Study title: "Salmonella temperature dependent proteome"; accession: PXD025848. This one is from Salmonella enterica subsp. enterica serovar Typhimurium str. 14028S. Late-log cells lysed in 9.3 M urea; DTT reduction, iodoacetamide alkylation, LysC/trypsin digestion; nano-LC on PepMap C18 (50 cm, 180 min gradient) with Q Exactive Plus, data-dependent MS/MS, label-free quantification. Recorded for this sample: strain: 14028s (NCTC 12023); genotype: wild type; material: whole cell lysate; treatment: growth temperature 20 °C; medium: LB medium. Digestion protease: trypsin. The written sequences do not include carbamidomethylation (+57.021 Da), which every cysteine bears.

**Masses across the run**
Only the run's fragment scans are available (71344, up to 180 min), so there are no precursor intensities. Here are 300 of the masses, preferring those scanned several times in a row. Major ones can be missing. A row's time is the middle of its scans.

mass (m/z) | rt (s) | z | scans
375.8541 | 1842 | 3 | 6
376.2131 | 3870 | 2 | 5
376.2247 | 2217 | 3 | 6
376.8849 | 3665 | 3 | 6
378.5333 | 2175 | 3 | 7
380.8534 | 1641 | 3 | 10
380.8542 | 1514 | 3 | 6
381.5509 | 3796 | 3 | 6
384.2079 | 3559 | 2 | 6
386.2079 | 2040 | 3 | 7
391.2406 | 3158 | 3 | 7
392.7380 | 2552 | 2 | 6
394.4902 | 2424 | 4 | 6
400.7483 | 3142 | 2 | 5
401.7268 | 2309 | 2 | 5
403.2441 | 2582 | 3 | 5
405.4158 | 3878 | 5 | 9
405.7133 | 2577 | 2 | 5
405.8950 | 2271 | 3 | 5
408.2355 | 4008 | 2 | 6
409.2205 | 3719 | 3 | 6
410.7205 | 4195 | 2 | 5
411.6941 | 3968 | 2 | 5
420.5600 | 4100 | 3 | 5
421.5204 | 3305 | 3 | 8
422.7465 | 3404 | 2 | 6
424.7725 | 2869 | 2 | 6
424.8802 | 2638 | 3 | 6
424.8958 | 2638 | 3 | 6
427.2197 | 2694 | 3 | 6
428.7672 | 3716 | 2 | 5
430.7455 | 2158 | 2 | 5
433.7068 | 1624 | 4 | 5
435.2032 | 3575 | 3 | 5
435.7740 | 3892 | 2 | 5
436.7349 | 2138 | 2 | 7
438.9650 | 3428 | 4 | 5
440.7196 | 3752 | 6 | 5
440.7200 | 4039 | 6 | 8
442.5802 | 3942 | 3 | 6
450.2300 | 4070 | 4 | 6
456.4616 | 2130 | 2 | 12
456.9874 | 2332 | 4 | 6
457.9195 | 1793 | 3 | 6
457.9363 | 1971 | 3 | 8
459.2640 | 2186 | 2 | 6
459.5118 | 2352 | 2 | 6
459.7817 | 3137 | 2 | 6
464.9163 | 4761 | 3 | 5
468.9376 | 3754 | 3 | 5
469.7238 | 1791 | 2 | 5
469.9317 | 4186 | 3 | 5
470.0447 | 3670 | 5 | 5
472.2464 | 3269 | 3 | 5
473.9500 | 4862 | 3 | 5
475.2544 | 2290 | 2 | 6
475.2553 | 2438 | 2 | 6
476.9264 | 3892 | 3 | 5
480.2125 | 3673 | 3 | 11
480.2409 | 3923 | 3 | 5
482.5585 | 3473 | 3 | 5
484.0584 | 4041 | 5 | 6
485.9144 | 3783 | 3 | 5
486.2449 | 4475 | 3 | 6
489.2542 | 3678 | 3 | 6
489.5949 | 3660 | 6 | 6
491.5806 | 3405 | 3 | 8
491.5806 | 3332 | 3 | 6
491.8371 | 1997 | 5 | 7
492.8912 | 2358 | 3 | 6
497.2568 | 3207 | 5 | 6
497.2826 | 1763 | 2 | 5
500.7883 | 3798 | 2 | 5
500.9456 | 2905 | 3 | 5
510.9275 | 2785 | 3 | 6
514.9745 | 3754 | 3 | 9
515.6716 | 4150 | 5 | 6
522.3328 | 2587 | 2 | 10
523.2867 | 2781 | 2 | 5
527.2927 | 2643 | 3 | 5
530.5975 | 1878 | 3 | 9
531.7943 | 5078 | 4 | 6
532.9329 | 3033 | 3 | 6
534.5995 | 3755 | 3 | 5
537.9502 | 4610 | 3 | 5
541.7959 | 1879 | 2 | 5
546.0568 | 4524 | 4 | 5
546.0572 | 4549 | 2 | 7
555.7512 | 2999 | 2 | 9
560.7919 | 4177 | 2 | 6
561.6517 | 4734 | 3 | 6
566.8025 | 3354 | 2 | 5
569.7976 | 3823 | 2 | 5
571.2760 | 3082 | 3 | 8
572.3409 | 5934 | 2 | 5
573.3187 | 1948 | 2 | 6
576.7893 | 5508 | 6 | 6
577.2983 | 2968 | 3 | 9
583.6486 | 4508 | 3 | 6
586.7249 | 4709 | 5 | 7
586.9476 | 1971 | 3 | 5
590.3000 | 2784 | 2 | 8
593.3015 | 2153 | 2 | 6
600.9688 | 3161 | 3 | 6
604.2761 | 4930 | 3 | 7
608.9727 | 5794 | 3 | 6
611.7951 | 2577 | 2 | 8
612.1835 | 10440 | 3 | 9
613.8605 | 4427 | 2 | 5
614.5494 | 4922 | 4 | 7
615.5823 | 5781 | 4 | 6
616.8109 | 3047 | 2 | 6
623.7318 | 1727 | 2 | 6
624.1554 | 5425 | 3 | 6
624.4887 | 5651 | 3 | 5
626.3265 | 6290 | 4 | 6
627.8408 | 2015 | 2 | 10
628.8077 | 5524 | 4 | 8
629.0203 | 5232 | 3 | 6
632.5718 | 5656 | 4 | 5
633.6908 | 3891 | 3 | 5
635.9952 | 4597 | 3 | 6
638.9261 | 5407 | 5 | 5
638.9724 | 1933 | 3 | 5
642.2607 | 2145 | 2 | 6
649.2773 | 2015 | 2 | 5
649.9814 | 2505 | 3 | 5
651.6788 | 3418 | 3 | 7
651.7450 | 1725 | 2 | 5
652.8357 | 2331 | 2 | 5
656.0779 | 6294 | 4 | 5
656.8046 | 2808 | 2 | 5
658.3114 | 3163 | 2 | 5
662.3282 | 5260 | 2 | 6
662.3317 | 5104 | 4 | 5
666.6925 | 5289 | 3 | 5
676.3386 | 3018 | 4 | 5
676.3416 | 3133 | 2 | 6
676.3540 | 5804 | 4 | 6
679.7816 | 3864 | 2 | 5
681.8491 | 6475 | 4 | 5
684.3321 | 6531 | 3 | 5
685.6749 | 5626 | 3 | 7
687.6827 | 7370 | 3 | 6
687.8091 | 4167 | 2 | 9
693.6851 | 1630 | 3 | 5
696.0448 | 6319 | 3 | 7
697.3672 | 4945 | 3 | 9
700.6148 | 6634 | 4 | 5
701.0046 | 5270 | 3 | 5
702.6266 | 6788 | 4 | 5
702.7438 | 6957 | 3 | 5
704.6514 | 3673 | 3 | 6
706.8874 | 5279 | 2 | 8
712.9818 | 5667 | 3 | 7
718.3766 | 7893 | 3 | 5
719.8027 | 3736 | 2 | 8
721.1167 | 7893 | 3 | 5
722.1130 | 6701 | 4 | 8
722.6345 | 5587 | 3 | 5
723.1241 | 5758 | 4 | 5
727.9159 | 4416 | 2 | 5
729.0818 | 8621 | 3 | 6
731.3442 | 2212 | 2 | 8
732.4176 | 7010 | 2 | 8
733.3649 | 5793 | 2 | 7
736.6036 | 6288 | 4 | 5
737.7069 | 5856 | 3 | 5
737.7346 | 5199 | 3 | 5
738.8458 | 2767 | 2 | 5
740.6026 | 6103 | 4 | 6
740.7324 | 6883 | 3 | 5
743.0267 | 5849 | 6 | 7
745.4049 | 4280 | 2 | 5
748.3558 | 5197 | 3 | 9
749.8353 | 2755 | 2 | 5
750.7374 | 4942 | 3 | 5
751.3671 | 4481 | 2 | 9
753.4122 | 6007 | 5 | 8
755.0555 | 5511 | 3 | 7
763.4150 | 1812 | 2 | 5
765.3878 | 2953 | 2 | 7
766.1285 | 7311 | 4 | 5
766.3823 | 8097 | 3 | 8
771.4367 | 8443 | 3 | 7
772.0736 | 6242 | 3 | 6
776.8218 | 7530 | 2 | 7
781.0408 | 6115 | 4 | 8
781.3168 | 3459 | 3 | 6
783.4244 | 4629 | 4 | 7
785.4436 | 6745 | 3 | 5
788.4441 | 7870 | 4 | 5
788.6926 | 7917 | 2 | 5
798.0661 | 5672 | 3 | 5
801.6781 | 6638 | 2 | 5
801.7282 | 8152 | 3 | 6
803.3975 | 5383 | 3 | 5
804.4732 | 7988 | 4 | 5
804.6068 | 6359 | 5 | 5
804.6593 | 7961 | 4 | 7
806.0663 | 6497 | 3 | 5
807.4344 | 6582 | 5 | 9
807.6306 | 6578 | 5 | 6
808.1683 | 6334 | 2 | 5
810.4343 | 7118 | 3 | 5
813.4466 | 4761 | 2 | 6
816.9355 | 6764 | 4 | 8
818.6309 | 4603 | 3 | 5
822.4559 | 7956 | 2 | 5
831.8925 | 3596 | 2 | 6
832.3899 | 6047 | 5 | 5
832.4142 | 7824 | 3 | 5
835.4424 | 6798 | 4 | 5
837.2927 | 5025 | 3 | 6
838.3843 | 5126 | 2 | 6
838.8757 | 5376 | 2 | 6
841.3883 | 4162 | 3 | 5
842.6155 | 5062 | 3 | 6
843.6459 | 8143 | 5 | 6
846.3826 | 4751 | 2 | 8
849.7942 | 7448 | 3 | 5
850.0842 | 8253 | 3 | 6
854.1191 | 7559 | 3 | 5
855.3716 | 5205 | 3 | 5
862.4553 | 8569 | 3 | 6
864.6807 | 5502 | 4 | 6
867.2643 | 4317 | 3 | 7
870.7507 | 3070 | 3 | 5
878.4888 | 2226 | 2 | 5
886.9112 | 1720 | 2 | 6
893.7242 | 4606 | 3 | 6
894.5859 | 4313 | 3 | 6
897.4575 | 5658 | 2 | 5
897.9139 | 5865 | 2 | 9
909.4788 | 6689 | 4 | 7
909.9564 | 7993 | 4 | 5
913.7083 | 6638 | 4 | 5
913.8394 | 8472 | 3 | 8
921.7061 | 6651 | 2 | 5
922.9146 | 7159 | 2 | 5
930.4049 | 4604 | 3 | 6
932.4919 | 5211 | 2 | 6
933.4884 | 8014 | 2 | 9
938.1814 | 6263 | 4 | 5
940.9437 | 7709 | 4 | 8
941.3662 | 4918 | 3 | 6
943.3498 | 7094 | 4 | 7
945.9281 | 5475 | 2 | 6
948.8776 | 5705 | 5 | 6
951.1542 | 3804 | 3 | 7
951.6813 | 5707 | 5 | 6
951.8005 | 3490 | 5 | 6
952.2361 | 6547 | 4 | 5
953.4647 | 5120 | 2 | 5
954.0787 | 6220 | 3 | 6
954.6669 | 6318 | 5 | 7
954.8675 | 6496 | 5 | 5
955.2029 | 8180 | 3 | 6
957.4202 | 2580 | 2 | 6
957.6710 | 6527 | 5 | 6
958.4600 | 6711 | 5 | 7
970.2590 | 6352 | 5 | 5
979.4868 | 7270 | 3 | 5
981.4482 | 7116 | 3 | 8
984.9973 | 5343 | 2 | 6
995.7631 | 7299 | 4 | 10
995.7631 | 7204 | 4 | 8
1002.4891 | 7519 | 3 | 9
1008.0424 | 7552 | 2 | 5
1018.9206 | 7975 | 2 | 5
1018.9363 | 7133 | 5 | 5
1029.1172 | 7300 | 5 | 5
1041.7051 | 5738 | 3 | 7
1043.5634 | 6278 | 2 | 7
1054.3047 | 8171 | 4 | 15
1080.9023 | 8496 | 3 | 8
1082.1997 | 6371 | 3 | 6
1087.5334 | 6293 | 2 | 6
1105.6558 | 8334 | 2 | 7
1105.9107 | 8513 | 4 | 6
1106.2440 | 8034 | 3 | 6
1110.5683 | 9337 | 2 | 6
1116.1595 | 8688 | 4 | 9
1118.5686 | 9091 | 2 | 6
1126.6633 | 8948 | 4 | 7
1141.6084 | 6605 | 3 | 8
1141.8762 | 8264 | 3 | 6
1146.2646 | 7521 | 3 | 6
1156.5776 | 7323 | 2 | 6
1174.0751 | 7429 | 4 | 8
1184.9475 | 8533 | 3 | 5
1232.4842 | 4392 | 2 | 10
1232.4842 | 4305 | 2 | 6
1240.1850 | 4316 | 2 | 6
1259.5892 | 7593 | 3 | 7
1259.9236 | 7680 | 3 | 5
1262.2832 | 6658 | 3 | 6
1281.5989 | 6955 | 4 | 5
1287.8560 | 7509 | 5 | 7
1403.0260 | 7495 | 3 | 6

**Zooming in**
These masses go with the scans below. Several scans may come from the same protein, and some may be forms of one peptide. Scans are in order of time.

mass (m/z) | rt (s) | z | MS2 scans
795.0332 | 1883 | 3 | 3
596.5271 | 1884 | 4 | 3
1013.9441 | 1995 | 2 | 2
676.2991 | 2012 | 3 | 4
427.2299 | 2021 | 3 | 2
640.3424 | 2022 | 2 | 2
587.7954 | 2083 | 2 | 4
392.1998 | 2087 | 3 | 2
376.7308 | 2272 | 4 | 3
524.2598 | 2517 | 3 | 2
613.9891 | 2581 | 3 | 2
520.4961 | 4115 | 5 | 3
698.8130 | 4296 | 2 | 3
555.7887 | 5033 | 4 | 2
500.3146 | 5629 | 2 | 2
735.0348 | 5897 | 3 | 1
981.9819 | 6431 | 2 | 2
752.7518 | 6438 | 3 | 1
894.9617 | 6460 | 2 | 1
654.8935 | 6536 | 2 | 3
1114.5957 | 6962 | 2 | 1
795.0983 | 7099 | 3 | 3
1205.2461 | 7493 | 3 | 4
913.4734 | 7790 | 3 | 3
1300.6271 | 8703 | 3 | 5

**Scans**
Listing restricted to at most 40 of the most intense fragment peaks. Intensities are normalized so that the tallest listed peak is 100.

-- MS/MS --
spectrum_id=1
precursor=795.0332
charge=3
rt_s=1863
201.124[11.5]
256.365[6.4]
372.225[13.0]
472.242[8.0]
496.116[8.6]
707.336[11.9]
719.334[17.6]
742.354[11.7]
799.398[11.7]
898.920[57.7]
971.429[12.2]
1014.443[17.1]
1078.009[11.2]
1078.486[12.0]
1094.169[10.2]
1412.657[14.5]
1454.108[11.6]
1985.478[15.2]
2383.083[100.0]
Leading candidate: VEKDDPSEAPESGDKPDSQPQK
Match confidence: 0.90
Protein: Cytoplasmic protein (STM14_0421, A0A0F6AXG9)
Assigned peaks: a2 201.124 | y3 372.225 | b4 472.242 | y14++ 742.354 | y7 799.398 | y17++ 898.920 | b9 971.429 | y20++ 1078.009 | y13 1412.657 | precursor 2383.083

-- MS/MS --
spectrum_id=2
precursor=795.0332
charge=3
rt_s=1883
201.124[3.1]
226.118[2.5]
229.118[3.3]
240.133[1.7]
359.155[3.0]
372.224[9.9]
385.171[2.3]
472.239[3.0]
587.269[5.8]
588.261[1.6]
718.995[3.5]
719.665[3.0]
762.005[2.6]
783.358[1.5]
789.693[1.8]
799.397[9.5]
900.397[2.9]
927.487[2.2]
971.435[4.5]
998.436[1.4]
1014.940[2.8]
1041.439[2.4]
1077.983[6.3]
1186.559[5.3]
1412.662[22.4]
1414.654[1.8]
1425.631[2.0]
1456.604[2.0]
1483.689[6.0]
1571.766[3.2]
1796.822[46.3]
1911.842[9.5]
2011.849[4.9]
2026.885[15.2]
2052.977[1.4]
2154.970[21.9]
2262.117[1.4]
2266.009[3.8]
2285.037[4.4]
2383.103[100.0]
Same precursor as scan 1 and at about the same time. The peaks in common include that scan's b4, b9, y3, y7 and y13.
Leading candidate: VEKDDPSEAPESGDKPDSQPQK
Match confidence: 0.90
Protein: Cytoplasmic protein (STM14_0421, A0A0F6AXG9)
Assigned peaks: a2 201.124 | internal QP 226.118 | b2 229.118 | internal KDD 359.155 | y3 372.224 | internal PSEA 385.171 | b4 472.239 | b5 587.269 | y20+++ 718.995 | y21+++ 762.005 | y7 799.397 | b8 900.397 | y8 927.487 | b9 971.435 | y20++ 1077.983 | y11 1186.559 | y13 1412.662 | b14 1456.604 | y14 1483.689 | y17 1796.822 | y18 1911.842 | b19 2011.849 | y19 2026.885 | y20 2154.970 | y21-H2O 2266.009

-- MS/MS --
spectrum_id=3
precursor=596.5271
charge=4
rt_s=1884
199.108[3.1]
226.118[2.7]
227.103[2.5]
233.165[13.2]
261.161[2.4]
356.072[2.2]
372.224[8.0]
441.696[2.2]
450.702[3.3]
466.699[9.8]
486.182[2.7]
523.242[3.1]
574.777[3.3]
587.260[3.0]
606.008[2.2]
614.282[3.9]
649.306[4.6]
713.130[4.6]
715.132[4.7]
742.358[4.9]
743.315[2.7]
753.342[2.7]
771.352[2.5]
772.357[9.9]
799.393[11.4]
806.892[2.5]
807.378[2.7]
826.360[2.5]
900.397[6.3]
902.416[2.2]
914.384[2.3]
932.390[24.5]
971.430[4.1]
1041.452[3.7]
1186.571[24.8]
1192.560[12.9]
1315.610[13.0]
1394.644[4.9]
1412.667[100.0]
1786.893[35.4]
The same neutral mass as scan 1, at another charge and at about the same time. The peaks in common include scan 1's b9, y3, y7, y13 and y14++.
Leading candidate: VEKDDPSEAPESGDKPDSQPQK
Match confidence: 0.90
Protein: Cytoplasmic protein (STM14_0421, A0A0F6AXG9)
Assigned peaks: internal PE-CO 199.108 | internal QP 226.118 | internal PE 227.103 | y3 372.224 | b8-H2O++ 441.696 | b8++ 450.702 | internal PESGD 486.182 | b5 587.260 | internal PESGDK 614.282 | y12-H2O++ 649.306 | y14++ 742.358 | b7-H2O 753.342 | b7 771.352 | y7 799.393 | b8 900.397 | b9 971.430 | y11 1186.571 | y12 1315.610 | y13-H2O 1394.644 | y13 1412.667

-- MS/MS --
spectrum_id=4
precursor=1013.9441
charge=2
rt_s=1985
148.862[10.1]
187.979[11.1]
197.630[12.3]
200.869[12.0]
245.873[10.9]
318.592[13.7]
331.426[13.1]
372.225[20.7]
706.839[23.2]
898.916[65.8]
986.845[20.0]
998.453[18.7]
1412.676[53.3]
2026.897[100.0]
Against scan 1, this peptide measures about 356.20 Da lighter. Shared peaks include scan 1's y3, y13 and y17++.
Leading candidate: DDPSEAPESGDKPDSQPQK
Match confidence: 0.60
Protein: Cytoplasmic protein (STM14_0421, A0A0F6AXG9), if the peptide is right
Assigned peaks: y3 372.225 | y13++ 706.839 | y17++ 898.916 | y13 1412.676 | precursor 2026.897

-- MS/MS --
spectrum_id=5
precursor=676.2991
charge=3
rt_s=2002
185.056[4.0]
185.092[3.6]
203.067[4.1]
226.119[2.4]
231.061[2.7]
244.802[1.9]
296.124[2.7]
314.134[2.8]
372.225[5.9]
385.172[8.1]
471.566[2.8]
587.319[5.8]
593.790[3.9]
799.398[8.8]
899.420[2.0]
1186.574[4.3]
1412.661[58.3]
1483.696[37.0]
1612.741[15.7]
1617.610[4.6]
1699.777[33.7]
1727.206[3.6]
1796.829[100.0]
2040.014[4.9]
Compared with scan 1, this peptide measures about 356.20 Da lighter. The peaks in common include that scan's y3, y7 and y13.
Leading candidate: DDPSEAPESGDKPDSQPQK
Match confidence: 0.99
Protein: Cytoplasmic protein (STM14_0421, A0A0F6AXG9)
Assigned peaks: internal PS 185.092 | a2 203.067 | internal QP 226.119 | b2 231.061 | internal PSE-H2O 296.124 | internal PSE 314.134 | y3 372.225 | internal PSEA 385.172 | y5 587.319 | y11++ 593.790 | y7 799.398 | y11 1186.574 | y13 1412.661 | y14 1483.696 | y15 1612.741 | y16 1699.777 | y17 1796.829

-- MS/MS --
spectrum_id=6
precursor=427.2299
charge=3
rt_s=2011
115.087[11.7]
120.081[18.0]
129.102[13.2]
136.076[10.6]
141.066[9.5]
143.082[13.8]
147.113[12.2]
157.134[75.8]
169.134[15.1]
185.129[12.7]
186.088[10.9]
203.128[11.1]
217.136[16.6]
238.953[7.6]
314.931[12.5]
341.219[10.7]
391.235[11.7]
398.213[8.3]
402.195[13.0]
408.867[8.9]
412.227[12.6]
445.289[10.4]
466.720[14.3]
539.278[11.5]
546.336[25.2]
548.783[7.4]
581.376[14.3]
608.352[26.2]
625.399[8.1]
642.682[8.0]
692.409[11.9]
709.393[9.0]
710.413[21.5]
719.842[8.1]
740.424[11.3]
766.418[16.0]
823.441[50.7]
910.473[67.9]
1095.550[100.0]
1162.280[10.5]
Leading candidate: ALGGASGGYTAARK
Match confidence: 0.99
Protein: 2-amino-3-ketobutyrate coenzyme A ligase (kbl, P37419)
Assigned peaks: internal AA-CO 115.087 | y1-H2O 129.102 | Imm-Y 136.076 | internal AA 143.082 | y1 147.113 | a2 157.134 | b2 185.129 | internal GGA 186.088 | y8++ 412.227 | y4 445.289 | y12-H2O++ 539.278 | y5 546.336 | y6 709.393 | y7 766.418 | y8 823.441 | y9 910.473 | y12 1095.550

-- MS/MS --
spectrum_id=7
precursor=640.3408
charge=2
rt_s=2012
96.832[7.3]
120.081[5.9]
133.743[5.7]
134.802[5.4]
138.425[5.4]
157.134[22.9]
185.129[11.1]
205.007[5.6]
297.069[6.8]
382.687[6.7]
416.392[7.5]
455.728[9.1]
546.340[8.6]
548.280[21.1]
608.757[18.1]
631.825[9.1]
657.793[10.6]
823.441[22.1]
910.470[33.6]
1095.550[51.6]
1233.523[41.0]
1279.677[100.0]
Same neutral mass as scan 6, at another charge and at about the same time. Recurring here: that scan's b2, y5, y8, y9 and y12.
Leading candidate: ALGGASGGYTAARK
Match confidence: 0.90
Protein: 2-amino-3-ketobutyrate coenzyme A ligase (kbl, P37419)
Assigned peaks: a2 157.134 | b2 185.129 | y5 546.340 | y12++ 548.280 | precursor-NH3++ 631.825 | y8 823.441 | y9 910.470 | y12 1095.550 | precursor 1279.677

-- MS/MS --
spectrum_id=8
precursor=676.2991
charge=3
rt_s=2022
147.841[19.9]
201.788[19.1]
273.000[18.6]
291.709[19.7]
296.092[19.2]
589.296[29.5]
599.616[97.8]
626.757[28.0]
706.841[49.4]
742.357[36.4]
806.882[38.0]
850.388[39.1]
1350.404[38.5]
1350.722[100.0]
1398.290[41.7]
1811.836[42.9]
Leading candidate: DDPSEAPESGDKPDSQPQK
Match confidence: 0.60
Protein: Cytoplasmic protein (STM14_0421, A0A0F6AXG9), if the peptide is right
Assigned peaks: y17+++ 599.616 | y13++ 706.841 | y14++ 742.357 | y15++ 806.882 | y16++ 850.388

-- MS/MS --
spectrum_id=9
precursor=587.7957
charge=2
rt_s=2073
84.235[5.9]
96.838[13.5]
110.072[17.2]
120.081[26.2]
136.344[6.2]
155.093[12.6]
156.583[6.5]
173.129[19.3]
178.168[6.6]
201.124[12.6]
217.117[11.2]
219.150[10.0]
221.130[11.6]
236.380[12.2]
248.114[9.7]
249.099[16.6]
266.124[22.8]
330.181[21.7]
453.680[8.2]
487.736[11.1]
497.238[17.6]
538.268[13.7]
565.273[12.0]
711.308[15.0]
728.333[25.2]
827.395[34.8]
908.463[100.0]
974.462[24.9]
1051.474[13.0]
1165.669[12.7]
Leading candidate: VTFVQDNHSK
Match confidence: 0.90
Protein: dTDP-4-dehydrorhamnose 3,5-epimerase (rfbC, P26394)
Assigned peaks: Imm-H 110.072 | Imm-F 120.081 | a2 173.129 | b2 201.124 | y2-NH3 217.117 | b3-H2O 330.181 | y8++ 487.736 | y9++ 538.268 | y6-NH3 711.308 | y6 728.333 | y7 827.395 | y8 974.462

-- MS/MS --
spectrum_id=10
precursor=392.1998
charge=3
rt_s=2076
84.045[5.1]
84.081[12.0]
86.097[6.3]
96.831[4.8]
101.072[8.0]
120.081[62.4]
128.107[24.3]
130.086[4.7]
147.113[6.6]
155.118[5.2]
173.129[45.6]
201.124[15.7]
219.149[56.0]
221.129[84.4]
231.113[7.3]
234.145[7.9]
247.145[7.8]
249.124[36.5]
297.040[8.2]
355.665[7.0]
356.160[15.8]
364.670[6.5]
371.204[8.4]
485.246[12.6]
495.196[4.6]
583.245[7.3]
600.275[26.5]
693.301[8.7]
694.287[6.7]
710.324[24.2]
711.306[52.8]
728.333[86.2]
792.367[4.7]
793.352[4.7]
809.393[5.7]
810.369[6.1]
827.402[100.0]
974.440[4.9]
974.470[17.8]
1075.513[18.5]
Same neutral mass as scan 9, in a different charge state and at about the same time. Recurring here: scan 9's b2, y6, y7 and y8.
Leading candidate: VTFVQDNHSK
Match confidence: 0.99
Protein: dTDP-4-dehydrorhamnose 3,5-epimerase (rfbC, P26394)
Assigned peaks: Imm-Q-NH3 84.045 | Imm-K-NH3 84.081 | Imm-Q 101.072 | Imm-F 120.081 | y1-NH3 130.086 | y1 147.113 | a2 173.129 | b2 201.124 | internal FV-CO 219.149 | internal TF-CO 221.129 | internal TF-H2O 231.113 | y2 234.145 | internal FV 247.145 | internal TF 249.124 | y6-H2O++ 355.665 | y6-NH3++ 356.160 | y6++ 364.670 | y3 371.204 | y4 485.246 | internal QDNH 495.196 | y5-NH3 583.245 | y5 600.275 | y6-H2O 710.324 | y6-NH3 711.306 | y6 728.333 | y7-H2O 809.393 | y7-NH3 810.369 | y7 827.402 | y8 974.470 | y9 1075.513

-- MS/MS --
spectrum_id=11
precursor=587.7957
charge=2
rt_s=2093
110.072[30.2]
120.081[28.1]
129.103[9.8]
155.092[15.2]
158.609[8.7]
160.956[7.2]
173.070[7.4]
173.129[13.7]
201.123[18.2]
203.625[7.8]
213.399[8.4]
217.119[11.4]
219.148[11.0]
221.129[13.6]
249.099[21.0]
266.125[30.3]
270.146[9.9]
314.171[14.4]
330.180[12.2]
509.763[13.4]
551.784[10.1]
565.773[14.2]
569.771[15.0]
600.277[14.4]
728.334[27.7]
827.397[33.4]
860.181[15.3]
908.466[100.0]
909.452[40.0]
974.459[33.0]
The same precursor as scan 9 and at about the same time. Recurring here: scan 9's b2, y6, y7 and y8.
Leading candidate: VTFVQDNHSK
Match confidence: 0.90
Protein: dTDP-4-dehydrorhamnose 3,5-epimerase (rfbC, P26394)
Assigned peaks: Imm-H 110.072 | Imm-F 120.081 | y1-H2O 129.103 | a2 173.129 | b2 201.123 | y2-NH3 217.119 | b3-H2O 330.180 | y5 600.277 | y6 728.334 | y7 827.397 | y8 974.459

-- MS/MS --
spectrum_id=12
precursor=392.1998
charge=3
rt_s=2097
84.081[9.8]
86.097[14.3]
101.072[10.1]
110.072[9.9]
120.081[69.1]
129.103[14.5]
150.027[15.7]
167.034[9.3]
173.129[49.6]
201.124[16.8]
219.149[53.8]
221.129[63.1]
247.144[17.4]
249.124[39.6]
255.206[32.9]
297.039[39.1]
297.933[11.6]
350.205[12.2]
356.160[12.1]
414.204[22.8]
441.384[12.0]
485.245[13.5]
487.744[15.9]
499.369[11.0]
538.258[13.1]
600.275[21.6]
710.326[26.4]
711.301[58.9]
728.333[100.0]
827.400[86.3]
The same precursor as scan 10 and at about the same time. Recurring here: that scan's b2, y4, y5, y6 and y7.
Leading candidate: VTFVQDNHSK
Match confidence: 0.99
Protein: dTDP-4-dehydrorhamnose 3,5-epimerase (rfbC, P26394)
Assigned peaks: Imm-K-NH3 84.081 | Imm-Q 101.072 | Imm-H 110.072 | Imm-F 120.081 | y1-H2O 129.103 | a2 173.129 | b2 201.124 | internal FV-CO 219.149 | internal TF-CO 221.129 | internal FV 247.144 | internal TF 249.124 | y6-NH3++ 356.160 | y7++ 414.204 | y4 485.245 | y8++ 487.744 | y9++ 538.258 | y5 600.275 | y6-H2O 710.326 | y6-NH3 711.301 | y6 728.333 | y7 827.400

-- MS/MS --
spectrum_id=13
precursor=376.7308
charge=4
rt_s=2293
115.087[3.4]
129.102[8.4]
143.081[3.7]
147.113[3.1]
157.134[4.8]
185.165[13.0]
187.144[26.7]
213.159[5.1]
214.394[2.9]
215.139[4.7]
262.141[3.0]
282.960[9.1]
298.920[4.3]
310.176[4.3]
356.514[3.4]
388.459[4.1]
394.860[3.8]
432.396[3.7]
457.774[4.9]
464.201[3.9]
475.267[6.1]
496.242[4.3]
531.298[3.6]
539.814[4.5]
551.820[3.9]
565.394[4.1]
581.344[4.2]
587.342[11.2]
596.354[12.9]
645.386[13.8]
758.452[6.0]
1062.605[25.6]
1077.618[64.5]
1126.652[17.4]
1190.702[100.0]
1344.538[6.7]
Leading candidate: TLVLYRPTKERK
Match confidence: 0.99
Protein: RNA-binding protein YhbY (yhbY, A0A0F6B783)
Assigned peaks: y1-H2O 129.102 | y1 147.113 | internal LV-CO 185.165 | a2 187.144 | internal LV 213.159 | b2 215.139 | y9-NH3++ 587.342 | y10++ 645.386 | y6 758.452 | y8 1077.618 | y9 1190.702

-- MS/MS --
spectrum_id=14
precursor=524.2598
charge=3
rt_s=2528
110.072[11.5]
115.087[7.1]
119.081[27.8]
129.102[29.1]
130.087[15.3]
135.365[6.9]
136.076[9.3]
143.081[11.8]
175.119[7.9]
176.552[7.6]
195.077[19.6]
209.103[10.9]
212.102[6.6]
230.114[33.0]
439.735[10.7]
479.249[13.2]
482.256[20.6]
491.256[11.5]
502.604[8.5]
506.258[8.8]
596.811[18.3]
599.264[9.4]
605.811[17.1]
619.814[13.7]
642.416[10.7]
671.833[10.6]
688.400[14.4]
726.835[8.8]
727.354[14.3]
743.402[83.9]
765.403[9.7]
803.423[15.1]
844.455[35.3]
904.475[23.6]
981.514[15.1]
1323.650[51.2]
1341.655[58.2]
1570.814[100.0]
Leading candidate: TQMSAAHTPEQITR
Match confidence: 0.90
Protein: 2-amino-3-ketobutyrate coenzyme A ligase (kbl, P37419)
Assigned peaks: Imm-H 110.072 | internal AA-CO 115.087 | internal AA 143.081 | y1 175.119 | internal AH 209.103 | b2-H2O 212.102 | b2 230.114 | y8-H2O++ 482.256 | y8++ 491.256 | y11-H2O++ 596.811 | y11++ 605.811 | y13-NH3++ 726.835 | y6 743.402 | y7 844.455 | y8 981.514 | y12-H2O 1323.650 | y12 1341.655

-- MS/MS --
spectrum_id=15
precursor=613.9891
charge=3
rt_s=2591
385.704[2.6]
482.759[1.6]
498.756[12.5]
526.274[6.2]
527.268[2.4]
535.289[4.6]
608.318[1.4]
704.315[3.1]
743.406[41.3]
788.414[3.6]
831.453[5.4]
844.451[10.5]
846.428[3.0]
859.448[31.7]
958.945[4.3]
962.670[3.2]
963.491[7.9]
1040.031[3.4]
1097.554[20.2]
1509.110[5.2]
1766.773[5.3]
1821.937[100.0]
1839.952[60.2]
Leading candidate: IRTQMSAAHTPEQITR
Match confidence: 0.90
Protein: 2-amino-3-ketobutyrate coenzyme A ligase (kbl, P37419)
Assigned peaks: b7-H2O++ 385.704 | b9++ 498.756 | precursor-NH3+++ 608.318 | y6 743.406 | b7 788.414 | a8 831.453 | y7 844.451 | b8 859.448 | b10 1097.554 | precursor 1839.952

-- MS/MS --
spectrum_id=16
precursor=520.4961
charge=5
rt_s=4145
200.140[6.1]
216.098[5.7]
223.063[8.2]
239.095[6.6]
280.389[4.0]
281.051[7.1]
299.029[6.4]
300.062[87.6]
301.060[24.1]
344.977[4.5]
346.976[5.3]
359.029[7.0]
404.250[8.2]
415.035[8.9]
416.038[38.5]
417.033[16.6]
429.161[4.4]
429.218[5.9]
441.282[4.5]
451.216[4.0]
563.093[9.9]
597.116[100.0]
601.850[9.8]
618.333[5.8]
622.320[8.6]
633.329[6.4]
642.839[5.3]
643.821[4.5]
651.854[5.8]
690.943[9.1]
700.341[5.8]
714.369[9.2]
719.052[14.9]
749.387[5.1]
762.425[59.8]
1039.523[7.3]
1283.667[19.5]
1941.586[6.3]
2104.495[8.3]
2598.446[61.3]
Leading candidate: no confident match

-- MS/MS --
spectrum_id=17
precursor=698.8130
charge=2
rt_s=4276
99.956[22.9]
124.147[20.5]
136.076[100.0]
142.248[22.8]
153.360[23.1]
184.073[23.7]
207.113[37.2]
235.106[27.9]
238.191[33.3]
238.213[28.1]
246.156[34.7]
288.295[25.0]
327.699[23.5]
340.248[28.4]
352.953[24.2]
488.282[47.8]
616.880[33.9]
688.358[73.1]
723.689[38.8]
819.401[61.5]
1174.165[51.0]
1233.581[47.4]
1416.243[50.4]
Leading candidate: YANNDMAELEAR
Match confidence: 0.90
Protein: 2-amino-3-ketobutyrate coenzyme A ligase (kbl, P37419)
Assigned peaks: Imm-Y 136.076 | a2 207.113 | b2 235.106 | y2 246.156 | y4 488.282 | y6 688.358 | y7 819.401

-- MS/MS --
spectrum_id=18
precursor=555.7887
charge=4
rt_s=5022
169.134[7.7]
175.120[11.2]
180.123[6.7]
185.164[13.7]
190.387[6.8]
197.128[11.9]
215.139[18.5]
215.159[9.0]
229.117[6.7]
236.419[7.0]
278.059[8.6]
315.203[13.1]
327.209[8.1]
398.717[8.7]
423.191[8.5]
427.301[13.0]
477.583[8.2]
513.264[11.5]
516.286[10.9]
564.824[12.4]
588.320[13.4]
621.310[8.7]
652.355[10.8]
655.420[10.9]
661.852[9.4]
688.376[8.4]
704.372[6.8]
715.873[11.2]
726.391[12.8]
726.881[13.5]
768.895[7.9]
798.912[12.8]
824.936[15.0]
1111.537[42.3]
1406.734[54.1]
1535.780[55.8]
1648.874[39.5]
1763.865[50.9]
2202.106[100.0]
Leading candidate: QLTNDLETARAEGLFKEER
Match confidence: 0.90
Protein: 2-amino-3-ketobutyrate coenzyme A ligase (kbl, P37419)
Assigned peaks: y1 175.120 | a3 315.203 | y14++ 824.936 | y12 1406.734 | y13 1535.780 | y14 1648.874 | y15 1763.865

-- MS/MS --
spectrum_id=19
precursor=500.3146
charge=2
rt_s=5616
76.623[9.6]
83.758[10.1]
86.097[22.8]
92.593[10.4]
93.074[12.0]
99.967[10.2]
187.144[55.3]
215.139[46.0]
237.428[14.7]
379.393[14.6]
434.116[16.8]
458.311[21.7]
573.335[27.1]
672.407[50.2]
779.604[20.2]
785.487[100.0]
Leading candidate: TLIVDAIVR
Match confidence: 0.99
Protein: RNA-binding protein YhbY (yhbY, A0A0F6B783)
Assigned peaks: Imm-L/I 86.097 | a2 187.144 | b2 215.139 | y4 458.311 | y5 573.335 | y6 672.407 | y7 785.487

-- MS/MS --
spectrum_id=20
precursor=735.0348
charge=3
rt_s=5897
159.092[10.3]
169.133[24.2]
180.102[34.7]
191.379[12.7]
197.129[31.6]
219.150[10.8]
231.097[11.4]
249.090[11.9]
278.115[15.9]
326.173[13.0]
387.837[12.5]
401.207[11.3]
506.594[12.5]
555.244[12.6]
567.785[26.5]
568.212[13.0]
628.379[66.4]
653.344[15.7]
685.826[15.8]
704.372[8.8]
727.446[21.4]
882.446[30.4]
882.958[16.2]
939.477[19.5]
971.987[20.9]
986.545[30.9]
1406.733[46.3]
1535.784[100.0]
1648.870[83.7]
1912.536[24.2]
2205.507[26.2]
Relative to scan 18, the neutral mass is about 17.04 Da lighter. Recurring here: scan 18's y12, y13 and y14.
Leading candidate: [Gln->pyro-Glu]-QLTNDLETARAEGLFKEER
Match confidence: 0.90
Protein: 2-amino-3-ketobutyrate coenzyme A ligase (kbl, P37419)
Assigned peaks: a2 197.129 | internal ET 231.097 | b3 326.173 | b5 555.244 | y11++ 653.344 | y15++ 882.446 | y16++ 939.477 | y12 1406.733 | y13 1535.784 | y14 1648.870

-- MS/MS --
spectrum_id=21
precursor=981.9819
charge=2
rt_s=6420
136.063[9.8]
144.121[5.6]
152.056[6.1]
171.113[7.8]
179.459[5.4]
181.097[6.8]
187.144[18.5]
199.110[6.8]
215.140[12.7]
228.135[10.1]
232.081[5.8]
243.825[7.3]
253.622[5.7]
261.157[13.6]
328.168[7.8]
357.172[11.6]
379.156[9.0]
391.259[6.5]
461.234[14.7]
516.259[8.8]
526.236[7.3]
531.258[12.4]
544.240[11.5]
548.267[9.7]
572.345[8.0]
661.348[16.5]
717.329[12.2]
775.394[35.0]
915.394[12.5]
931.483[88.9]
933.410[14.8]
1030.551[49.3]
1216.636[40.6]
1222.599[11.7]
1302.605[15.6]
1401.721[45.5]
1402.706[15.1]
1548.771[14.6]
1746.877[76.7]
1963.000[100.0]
Leading candidate: ESPTFGQWVGVNLSAENK
Match confidence: 0.99
Protein: dTDP-4-dehydrorhamnose 3,5-epimerase (rfbC, P26394)
Assigned peaks: internal PT-CO 171.113 | internal PT-H2O 181.097 | internal PT 199.110 | internal NL 228.135 | y2 261.157 | y4 461.234 | internal PTFGQ 531.258 | b5-H2O 544.240 | y5 548.267 | y6 661.348 | internal PTFGQW 717.329 | y7 775.394 | b8-H2O 915.394 | y9 931.483 | b8 933.410 | y10 1030.551 | y11 1216.636 | b12 1302.605 | y13 1401.721 | y14 1548.771 | y16 1746.877

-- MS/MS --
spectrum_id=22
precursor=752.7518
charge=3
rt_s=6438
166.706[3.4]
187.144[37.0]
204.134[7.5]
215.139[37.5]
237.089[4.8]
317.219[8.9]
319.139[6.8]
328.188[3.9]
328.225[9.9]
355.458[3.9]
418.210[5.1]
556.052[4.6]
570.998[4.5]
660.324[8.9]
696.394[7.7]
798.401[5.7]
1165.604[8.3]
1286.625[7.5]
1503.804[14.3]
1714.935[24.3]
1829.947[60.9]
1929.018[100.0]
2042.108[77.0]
Compared with scan 19, this peptide measures about 1256.62 Da heavier. Recurring here: scan 19's b2. Moved by the same mass: that scan's y4 to 1714.935 (y16 here), y5 to 1829.947 (y17 here), y6 to 1929.018 (y18 here), y7 to 2042.108 (y19 here).
Leading candidate: TLIVDAIVRETGACNVQVIGK
Match confidence: 0.90
Protein: RNA-binding protein YhbY (yhbY, A0A0F6B783)
Assigned peaks: a2 187.144 | y2 204.134 | b2 215.139 | y3 317.219 | internal IVD 328.188 | b3 328.225 | y16 1714.935 | y17 1829.947 | y18 1929.018 | y19 2042.108

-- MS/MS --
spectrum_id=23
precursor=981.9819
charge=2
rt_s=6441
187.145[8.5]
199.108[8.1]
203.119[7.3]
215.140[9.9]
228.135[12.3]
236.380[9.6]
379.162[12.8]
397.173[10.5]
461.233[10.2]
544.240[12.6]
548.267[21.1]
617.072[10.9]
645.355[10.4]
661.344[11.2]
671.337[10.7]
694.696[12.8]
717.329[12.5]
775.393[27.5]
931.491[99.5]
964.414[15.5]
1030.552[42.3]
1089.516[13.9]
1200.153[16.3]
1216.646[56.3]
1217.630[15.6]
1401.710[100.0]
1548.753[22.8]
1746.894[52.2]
Same precursor as scan 21 and at about the same time. The peaks in common include that scan's y6, y7, y9, y10, y11, y13, y14 and y16.
Leading candidate: ESPTFGQWVGVNLSAENK
Match confidence: 0.99
Protein: dTDP-4-dehydrorhamnose 3,5-epimerase (rfbC, P26394)
Assigned peaks: internal PT 199.108 | internal NL 228.135 | b4-H2O 397.173 | y4 461.233 | b5-H2O 544.240 | y5 548.267 | y6 661.344 | y7 775.393 | y9 931.491 | y10 1030.552 | b10 1089.516 | y11 1216.646 | y13 1401.710 | y14 1548.753 | y16 1746.894

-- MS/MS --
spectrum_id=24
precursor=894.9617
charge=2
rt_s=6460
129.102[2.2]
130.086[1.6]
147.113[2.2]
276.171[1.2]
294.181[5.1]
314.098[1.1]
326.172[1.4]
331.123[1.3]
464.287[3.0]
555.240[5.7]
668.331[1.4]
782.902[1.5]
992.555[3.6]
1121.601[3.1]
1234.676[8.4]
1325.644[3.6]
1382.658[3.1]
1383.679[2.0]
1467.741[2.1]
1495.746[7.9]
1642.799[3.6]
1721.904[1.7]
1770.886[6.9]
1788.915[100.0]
Against scan 20, the neutral mass is about 414.17 Da lighter. Shared peaks include that scan's b3 and b5. Moved by the same mass: scan 20's y12 to 992.555 (y9 here), y13 to 1121.601 (y10 here), y14 to 1234.676 (y11 here).
Leading candidate: [Gln->pyro-Glu]-QLTNDLETARAEGLFK
Match confidence: 0.99
Protein: 2-amino-3-ketobutyrate coenzyme A ligase (kbl, P37419)
Assigned peaks: y1-H2O 129.102 | y1-NH3 130.086 | y1 147.113 | y2-H2O 276.171 | y2 294.181 | b3 326.172 | internal TND 331.123 | y4 464.287 | b5 555.240 | b6 668.331 | y14++ 782.902 | y9 992.555 | y10 1121.601 | y11 1234.676 | b12 1325.644 | b13 1382.658 | a14 1467.741 | b14 1495.746 | b15 1642.799 | precursor 1788.915

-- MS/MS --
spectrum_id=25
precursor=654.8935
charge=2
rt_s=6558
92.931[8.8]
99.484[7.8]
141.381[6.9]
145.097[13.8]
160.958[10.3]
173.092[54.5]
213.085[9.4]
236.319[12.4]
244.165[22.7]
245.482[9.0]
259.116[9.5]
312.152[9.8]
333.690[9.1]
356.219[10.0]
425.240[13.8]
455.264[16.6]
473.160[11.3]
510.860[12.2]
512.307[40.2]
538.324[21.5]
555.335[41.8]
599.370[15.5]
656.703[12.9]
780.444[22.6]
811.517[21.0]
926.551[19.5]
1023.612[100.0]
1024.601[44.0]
Leading candidate: TAIPDVLILEPK
Match confidence: 0.99
Protein: dTDP-4-dehydrorhamnose 3,5-epimerase (rfbC, P26394)
Assigned peaks: a2 145.097 | b2 173.092 | internal PD 213.085 | y2 244.165 | internal PDV 312.152 | internal ILE 356.219 | internal IPDV 425.240 | y8-NH3++ 455.264 | y9++ 512.307 | internal PDVLI 538.324 | y5 599.370 | y7 811.517 | y8 926.551 | y9 1023.612

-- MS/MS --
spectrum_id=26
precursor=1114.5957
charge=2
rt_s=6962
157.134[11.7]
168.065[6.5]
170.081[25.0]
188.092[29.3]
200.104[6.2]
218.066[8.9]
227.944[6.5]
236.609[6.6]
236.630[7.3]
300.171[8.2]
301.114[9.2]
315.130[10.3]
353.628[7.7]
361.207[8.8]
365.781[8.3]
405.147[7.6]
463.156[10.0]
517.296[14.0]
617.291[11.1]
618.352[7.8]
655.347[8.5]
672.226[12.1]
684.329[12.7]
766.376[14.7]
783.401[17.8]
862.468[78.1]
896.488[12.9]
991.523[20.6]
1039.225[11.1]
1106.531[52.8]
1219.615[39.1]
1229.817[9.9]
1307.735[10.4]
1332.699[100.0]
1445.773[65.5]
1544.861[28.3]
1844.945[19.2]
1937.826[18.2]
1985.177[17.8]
Leading candidate: AIAQDGQVILLDEPFTGVDVK
Match confidence: 0.99
Protein: ATP-binding protein (sitB, A0A0F6B5S9)
Assigned peaks: a2 157.134 | internal AQ 200.104 | internal QDG 301.114 | internal AQD 315.130 | y3 361.207 | y5 517.296 | internal PFTGVD 617.291 | y6 618.352 | b7 684.329 | b8-NH3 766.376 | b8 783.401 | y8 862.468 | b9 896.488 | y9 991.523 | y10 1106.531 | y11 1219.615 | y12 1332.699 | y13 1445.773 | y14 1544.861 | y17 1844.945

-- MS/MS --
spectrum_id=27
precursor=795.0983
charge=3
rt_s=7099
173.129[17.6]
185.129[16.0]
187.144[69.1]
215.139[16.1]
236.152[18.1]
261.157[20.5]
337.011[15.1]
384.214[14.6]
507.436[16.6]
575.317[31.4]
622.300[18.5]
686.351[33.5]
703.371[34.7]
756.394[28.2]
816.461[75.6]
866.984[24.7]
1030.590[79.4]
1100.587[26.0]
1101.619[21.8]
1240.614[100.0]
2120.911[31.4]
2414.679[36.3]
Leading candidate: ALMGFVHLAQGDITILQQSVNK
Match confidence: 0.90
Protein: ATP-binding protein (sitB, A0A0F6B5S9)
Assigned peaks: b2 185.129 | internal IT-CO 187.144 | internal IT 215.139 | y2 261.157 | y5 575.317 | y6-NH3 686.351 | y6 703.371 | b7 756.394 | y7 816.461 | y9 1030.590 | b12 1240.614

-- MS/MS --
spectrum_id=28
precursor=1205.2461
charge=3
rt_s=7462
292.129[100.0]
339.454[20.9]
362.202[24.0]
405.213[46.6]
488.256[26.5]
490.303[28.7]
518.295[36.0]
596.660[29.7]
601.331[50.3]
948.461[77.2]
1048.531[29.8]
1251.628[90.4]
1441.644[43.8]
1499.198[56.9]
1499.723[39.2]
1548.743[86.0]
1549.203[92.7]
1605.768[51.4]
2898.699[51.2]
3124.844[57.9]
Leading candidate: SGFLLTLTDDEGDVHELGTNTFGFVSAQSADEIK
Match confidence: 0.60
Protein: Cytoplasmic protein (ydiZ, A0A0F6B0R1), if the peptide is right
Assigned peaks: b3 292.129 | b4 405.213 | a5 490.303 | b5 518.295 | b6-H2O 601.331 | y9 948.461 | y12 1251.628 | y27++ 1441.644 | y14 1499.723 | y29++ 1548.743

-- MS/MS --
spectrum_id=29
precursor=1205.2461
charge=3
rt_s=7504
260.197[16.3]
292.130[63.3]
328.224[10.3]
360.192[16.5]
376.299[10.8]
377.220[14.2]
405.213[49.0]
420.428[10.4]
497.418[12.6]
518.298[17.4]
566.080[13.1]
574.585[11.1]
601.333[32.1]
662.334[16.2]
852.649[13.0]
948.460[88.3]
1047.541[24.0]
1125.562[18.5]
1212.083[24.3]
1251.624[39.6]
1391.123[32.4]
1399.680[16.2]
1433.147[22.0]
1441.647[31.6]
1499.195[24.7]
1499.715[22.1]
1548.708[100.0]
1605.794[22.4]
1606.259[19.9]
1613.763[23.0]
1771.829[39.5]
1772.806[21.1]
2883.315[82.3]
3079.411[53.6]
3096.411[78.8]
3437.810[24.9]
Leading candidate: SGFLLTLTDDEGDVHELGTNTFGFVSAQSADEIK
Match confidence: 0.90
Protein: Cytoplasmic protein (ydiZ, A0A0F6B0R1)
Assigned peaks: y2 260.197 | b3 292.130 | internal LLT 328.224 | a4 377.220 | b4 405.213 | b5 518.298 | b6-H2O 601.333 | y6 662.334 | y9 948.460 | y10 1047.541 | y21++ 1125.562 | y12 1251.624 | y26++ 1391.123 | y27-NH3++ 1433.147 | y27++ 1441.647 | y14 1499.715 | y29++ 1548.708 | y15 1613.763 | y17 1771.829 | y29-NH3 3079.411 | y29 3096.411

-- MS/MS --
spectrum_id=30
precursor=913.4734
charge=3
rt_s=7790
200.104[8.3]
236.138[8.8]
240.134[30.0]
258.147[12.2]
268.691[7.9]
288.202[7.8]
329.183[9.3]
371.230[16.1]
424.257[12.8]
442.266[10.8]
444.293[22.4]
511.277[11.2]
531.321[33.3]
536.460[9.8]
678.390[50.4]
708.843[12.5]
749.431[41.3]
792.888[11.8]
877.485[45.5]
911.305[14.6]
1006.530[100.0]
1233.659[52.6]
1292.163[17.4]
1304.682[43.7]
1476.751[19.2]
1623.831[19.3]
Leading candidate: GTVLASGPTETTFTAANLEQAFSGVLR
Match confidence: 0.99
Protein: ATP-binding protein (sitB, A0A0F6B5S9)
Assigned peaks: internal QA 200.104 | b3-H2O 240.134 | b3 258.147 | y2 288.202 | internal LASG 329.183 | b4 371.230 | b5-H2O 424.257 | b5 442.266 | y4 444.293 | y5 531.321 | y6 678.390 | y7 749.431 | y8 877.485 | y9 1006.530 | y11 1233.659 | y12 1304.682 | y14 1476.751 | y15 1623.831

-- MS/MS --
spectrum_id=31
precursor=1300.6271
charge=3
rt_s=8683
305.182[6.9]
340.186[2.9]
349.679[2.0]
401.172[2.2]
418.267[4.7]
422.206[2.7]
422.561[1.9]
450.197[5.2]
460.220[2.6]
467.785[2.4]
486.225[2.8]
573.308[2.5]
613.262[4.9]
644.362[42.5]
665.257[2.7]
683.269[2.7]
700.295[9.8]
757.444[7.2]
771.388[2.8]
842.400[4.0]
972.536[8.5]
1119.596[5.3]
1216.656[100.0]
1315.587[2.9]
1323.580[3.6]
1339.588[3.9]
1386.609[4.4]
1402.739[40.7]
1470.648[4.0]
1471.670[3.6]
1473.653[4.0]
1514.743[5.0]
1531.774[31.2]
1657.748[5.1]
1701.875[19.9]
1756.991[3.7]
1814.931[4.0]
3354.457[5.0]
Leading candidate: ATNYYSPSSEGSILWNDEAIGIEWPFSQLPELSAK
Match confidence: 0.90
Protein: dTDP-4-dehydrorhamnose 3,5-epimerase (rfbC, P26394)
Assigned peaks: y3 305.182 | internal LPE 340.186 | y4 418.267 | a4 422.206 | b4 450.197 | internal PFSQ 460.220 | b5 613.262 | y6 644.362 | b6-NH3 683.269 | b6 700.295 | y7 757.444 | y9 972.536 | y10 1119.596 | y11 1216.656 | b13-H2O 1339.588 | y12 1402.739 | y13-NH3 1514.743 | y13 1531.774 | y15 1701.875

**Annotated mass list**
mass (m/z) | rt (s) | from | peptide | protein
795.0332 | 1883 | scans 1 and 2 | VEKDDPSEAPESGDKPDSQPQK | Cytoplasmic protein (A0A0F6AXG9)
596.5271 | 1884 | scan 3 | VEKDDPSEAPESGDKPDSQPQK | Cytoplasmic protein (A0A0F6AXG9)
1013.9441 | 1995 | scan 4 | DDPSEAPESGDKPDSQPQK (uncertain) | Cytoplasmic protein (A0A0F6AXG9), if the peptide is right
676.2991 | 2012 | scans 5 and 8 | DDPSEAPESGDKPDSQPQK | Cytoplasmic protein (A0A0F6AXG9)
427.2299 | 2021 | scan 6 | ALGGASGGYTAARK | kbl
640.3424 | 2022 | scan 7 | ALGGASGGYTAARK | kbl
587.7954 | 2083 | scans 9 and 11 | VTFVQDNHSK | rfbC
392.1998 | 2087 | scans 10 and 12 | VTFVQDNHSK | rfbC
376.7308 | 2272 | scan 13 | TLVLYRPTKERK | yhbY
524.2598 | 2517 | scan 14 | TQMSAAHTPEQITR | kbl
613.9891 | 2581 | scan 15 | IRTQMSAAHTPEQITR | kbl
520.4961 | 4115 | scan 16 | unassigned | -
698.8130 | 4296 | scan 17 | YANNDMAELEAR | kbl
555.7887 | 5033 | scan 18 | QLTNDLETARAEGLFKEER | kbl
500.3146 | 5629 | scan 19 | TLIVDAIVR | yhbY
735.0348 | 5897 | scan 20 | [Gln->pyro-Glu]-QLTNDLETARAEGLFKEER | kbl
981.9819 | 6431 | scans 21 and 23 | ESPTFGQWVGVNLSAENK | rfbC
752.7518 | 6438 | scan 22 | TLIVDAIVRETGACNVQVIGK | yhbY
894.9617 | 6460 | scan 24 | [Gln->pyro-Glu]-QLTNDLETARAEGLFK | kbl
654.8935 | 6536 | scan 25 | TAIPDVLILEPK | rfbC
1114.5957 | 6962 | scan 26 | AIAQDGQVILLDEPFTGVDVK | sitB
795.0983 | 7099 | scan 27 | ALMGFVHLAQGDITILQQSVNK | sitB
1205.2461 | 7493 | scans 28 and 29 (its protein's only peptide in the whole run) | SGFLLTLTDDEGDVHELGTNTFGFVSAQSADEIK | ydiZ (rests on one peptide)
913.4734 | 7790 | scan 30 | GTVLASGPTETTFTAANLEQAFSGVLR | sitB
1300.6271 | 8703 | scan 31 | ATNYYSPSSEGSILWNDEAIGIEWPFSQLPELSAK | rfbC

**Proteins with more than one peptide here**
- Scans 1, 2, 3 and 5: 2 peptides of Cytoplasmic protein (STM14_0421, A0A0F6AXG9). These scans cover residues 10-31 of its 33 residues. Scans 4 and 8 may belong here too.
- Scans 6, 7, 14, 15, 17, 18, 20 and 24: 6 peptides of 2-amino-3-ketobutyrate coenzyme A ligase (kbl, P37419). These scans cover residues 8-26, 153-164, 245-258 and 367-382 of its 398 residues.
- Scans 9, 10, 11, 12, 21, 23, 25 and 31: 4 peptides of dTDP-4-dehydrorhamnose 3,5-epimerase (rfbC, P26394). These scans cover residues 7-18, 44-53, 92-109 and 135-169 of its 183 residues.
- Scans 13, 19 and 22: 3 peptides of RNA-binding protein YhbY (yhbY, A0A0F6B783). These scans cover residues 60-92 of its 97 residues.
- Scans 26, 27 and 30: 3 peptides of ATP-binding protein (sitB, A0A0F6B5S9). These scans cover residues 51-72, 155-175 and 216-242 of its 273 residues.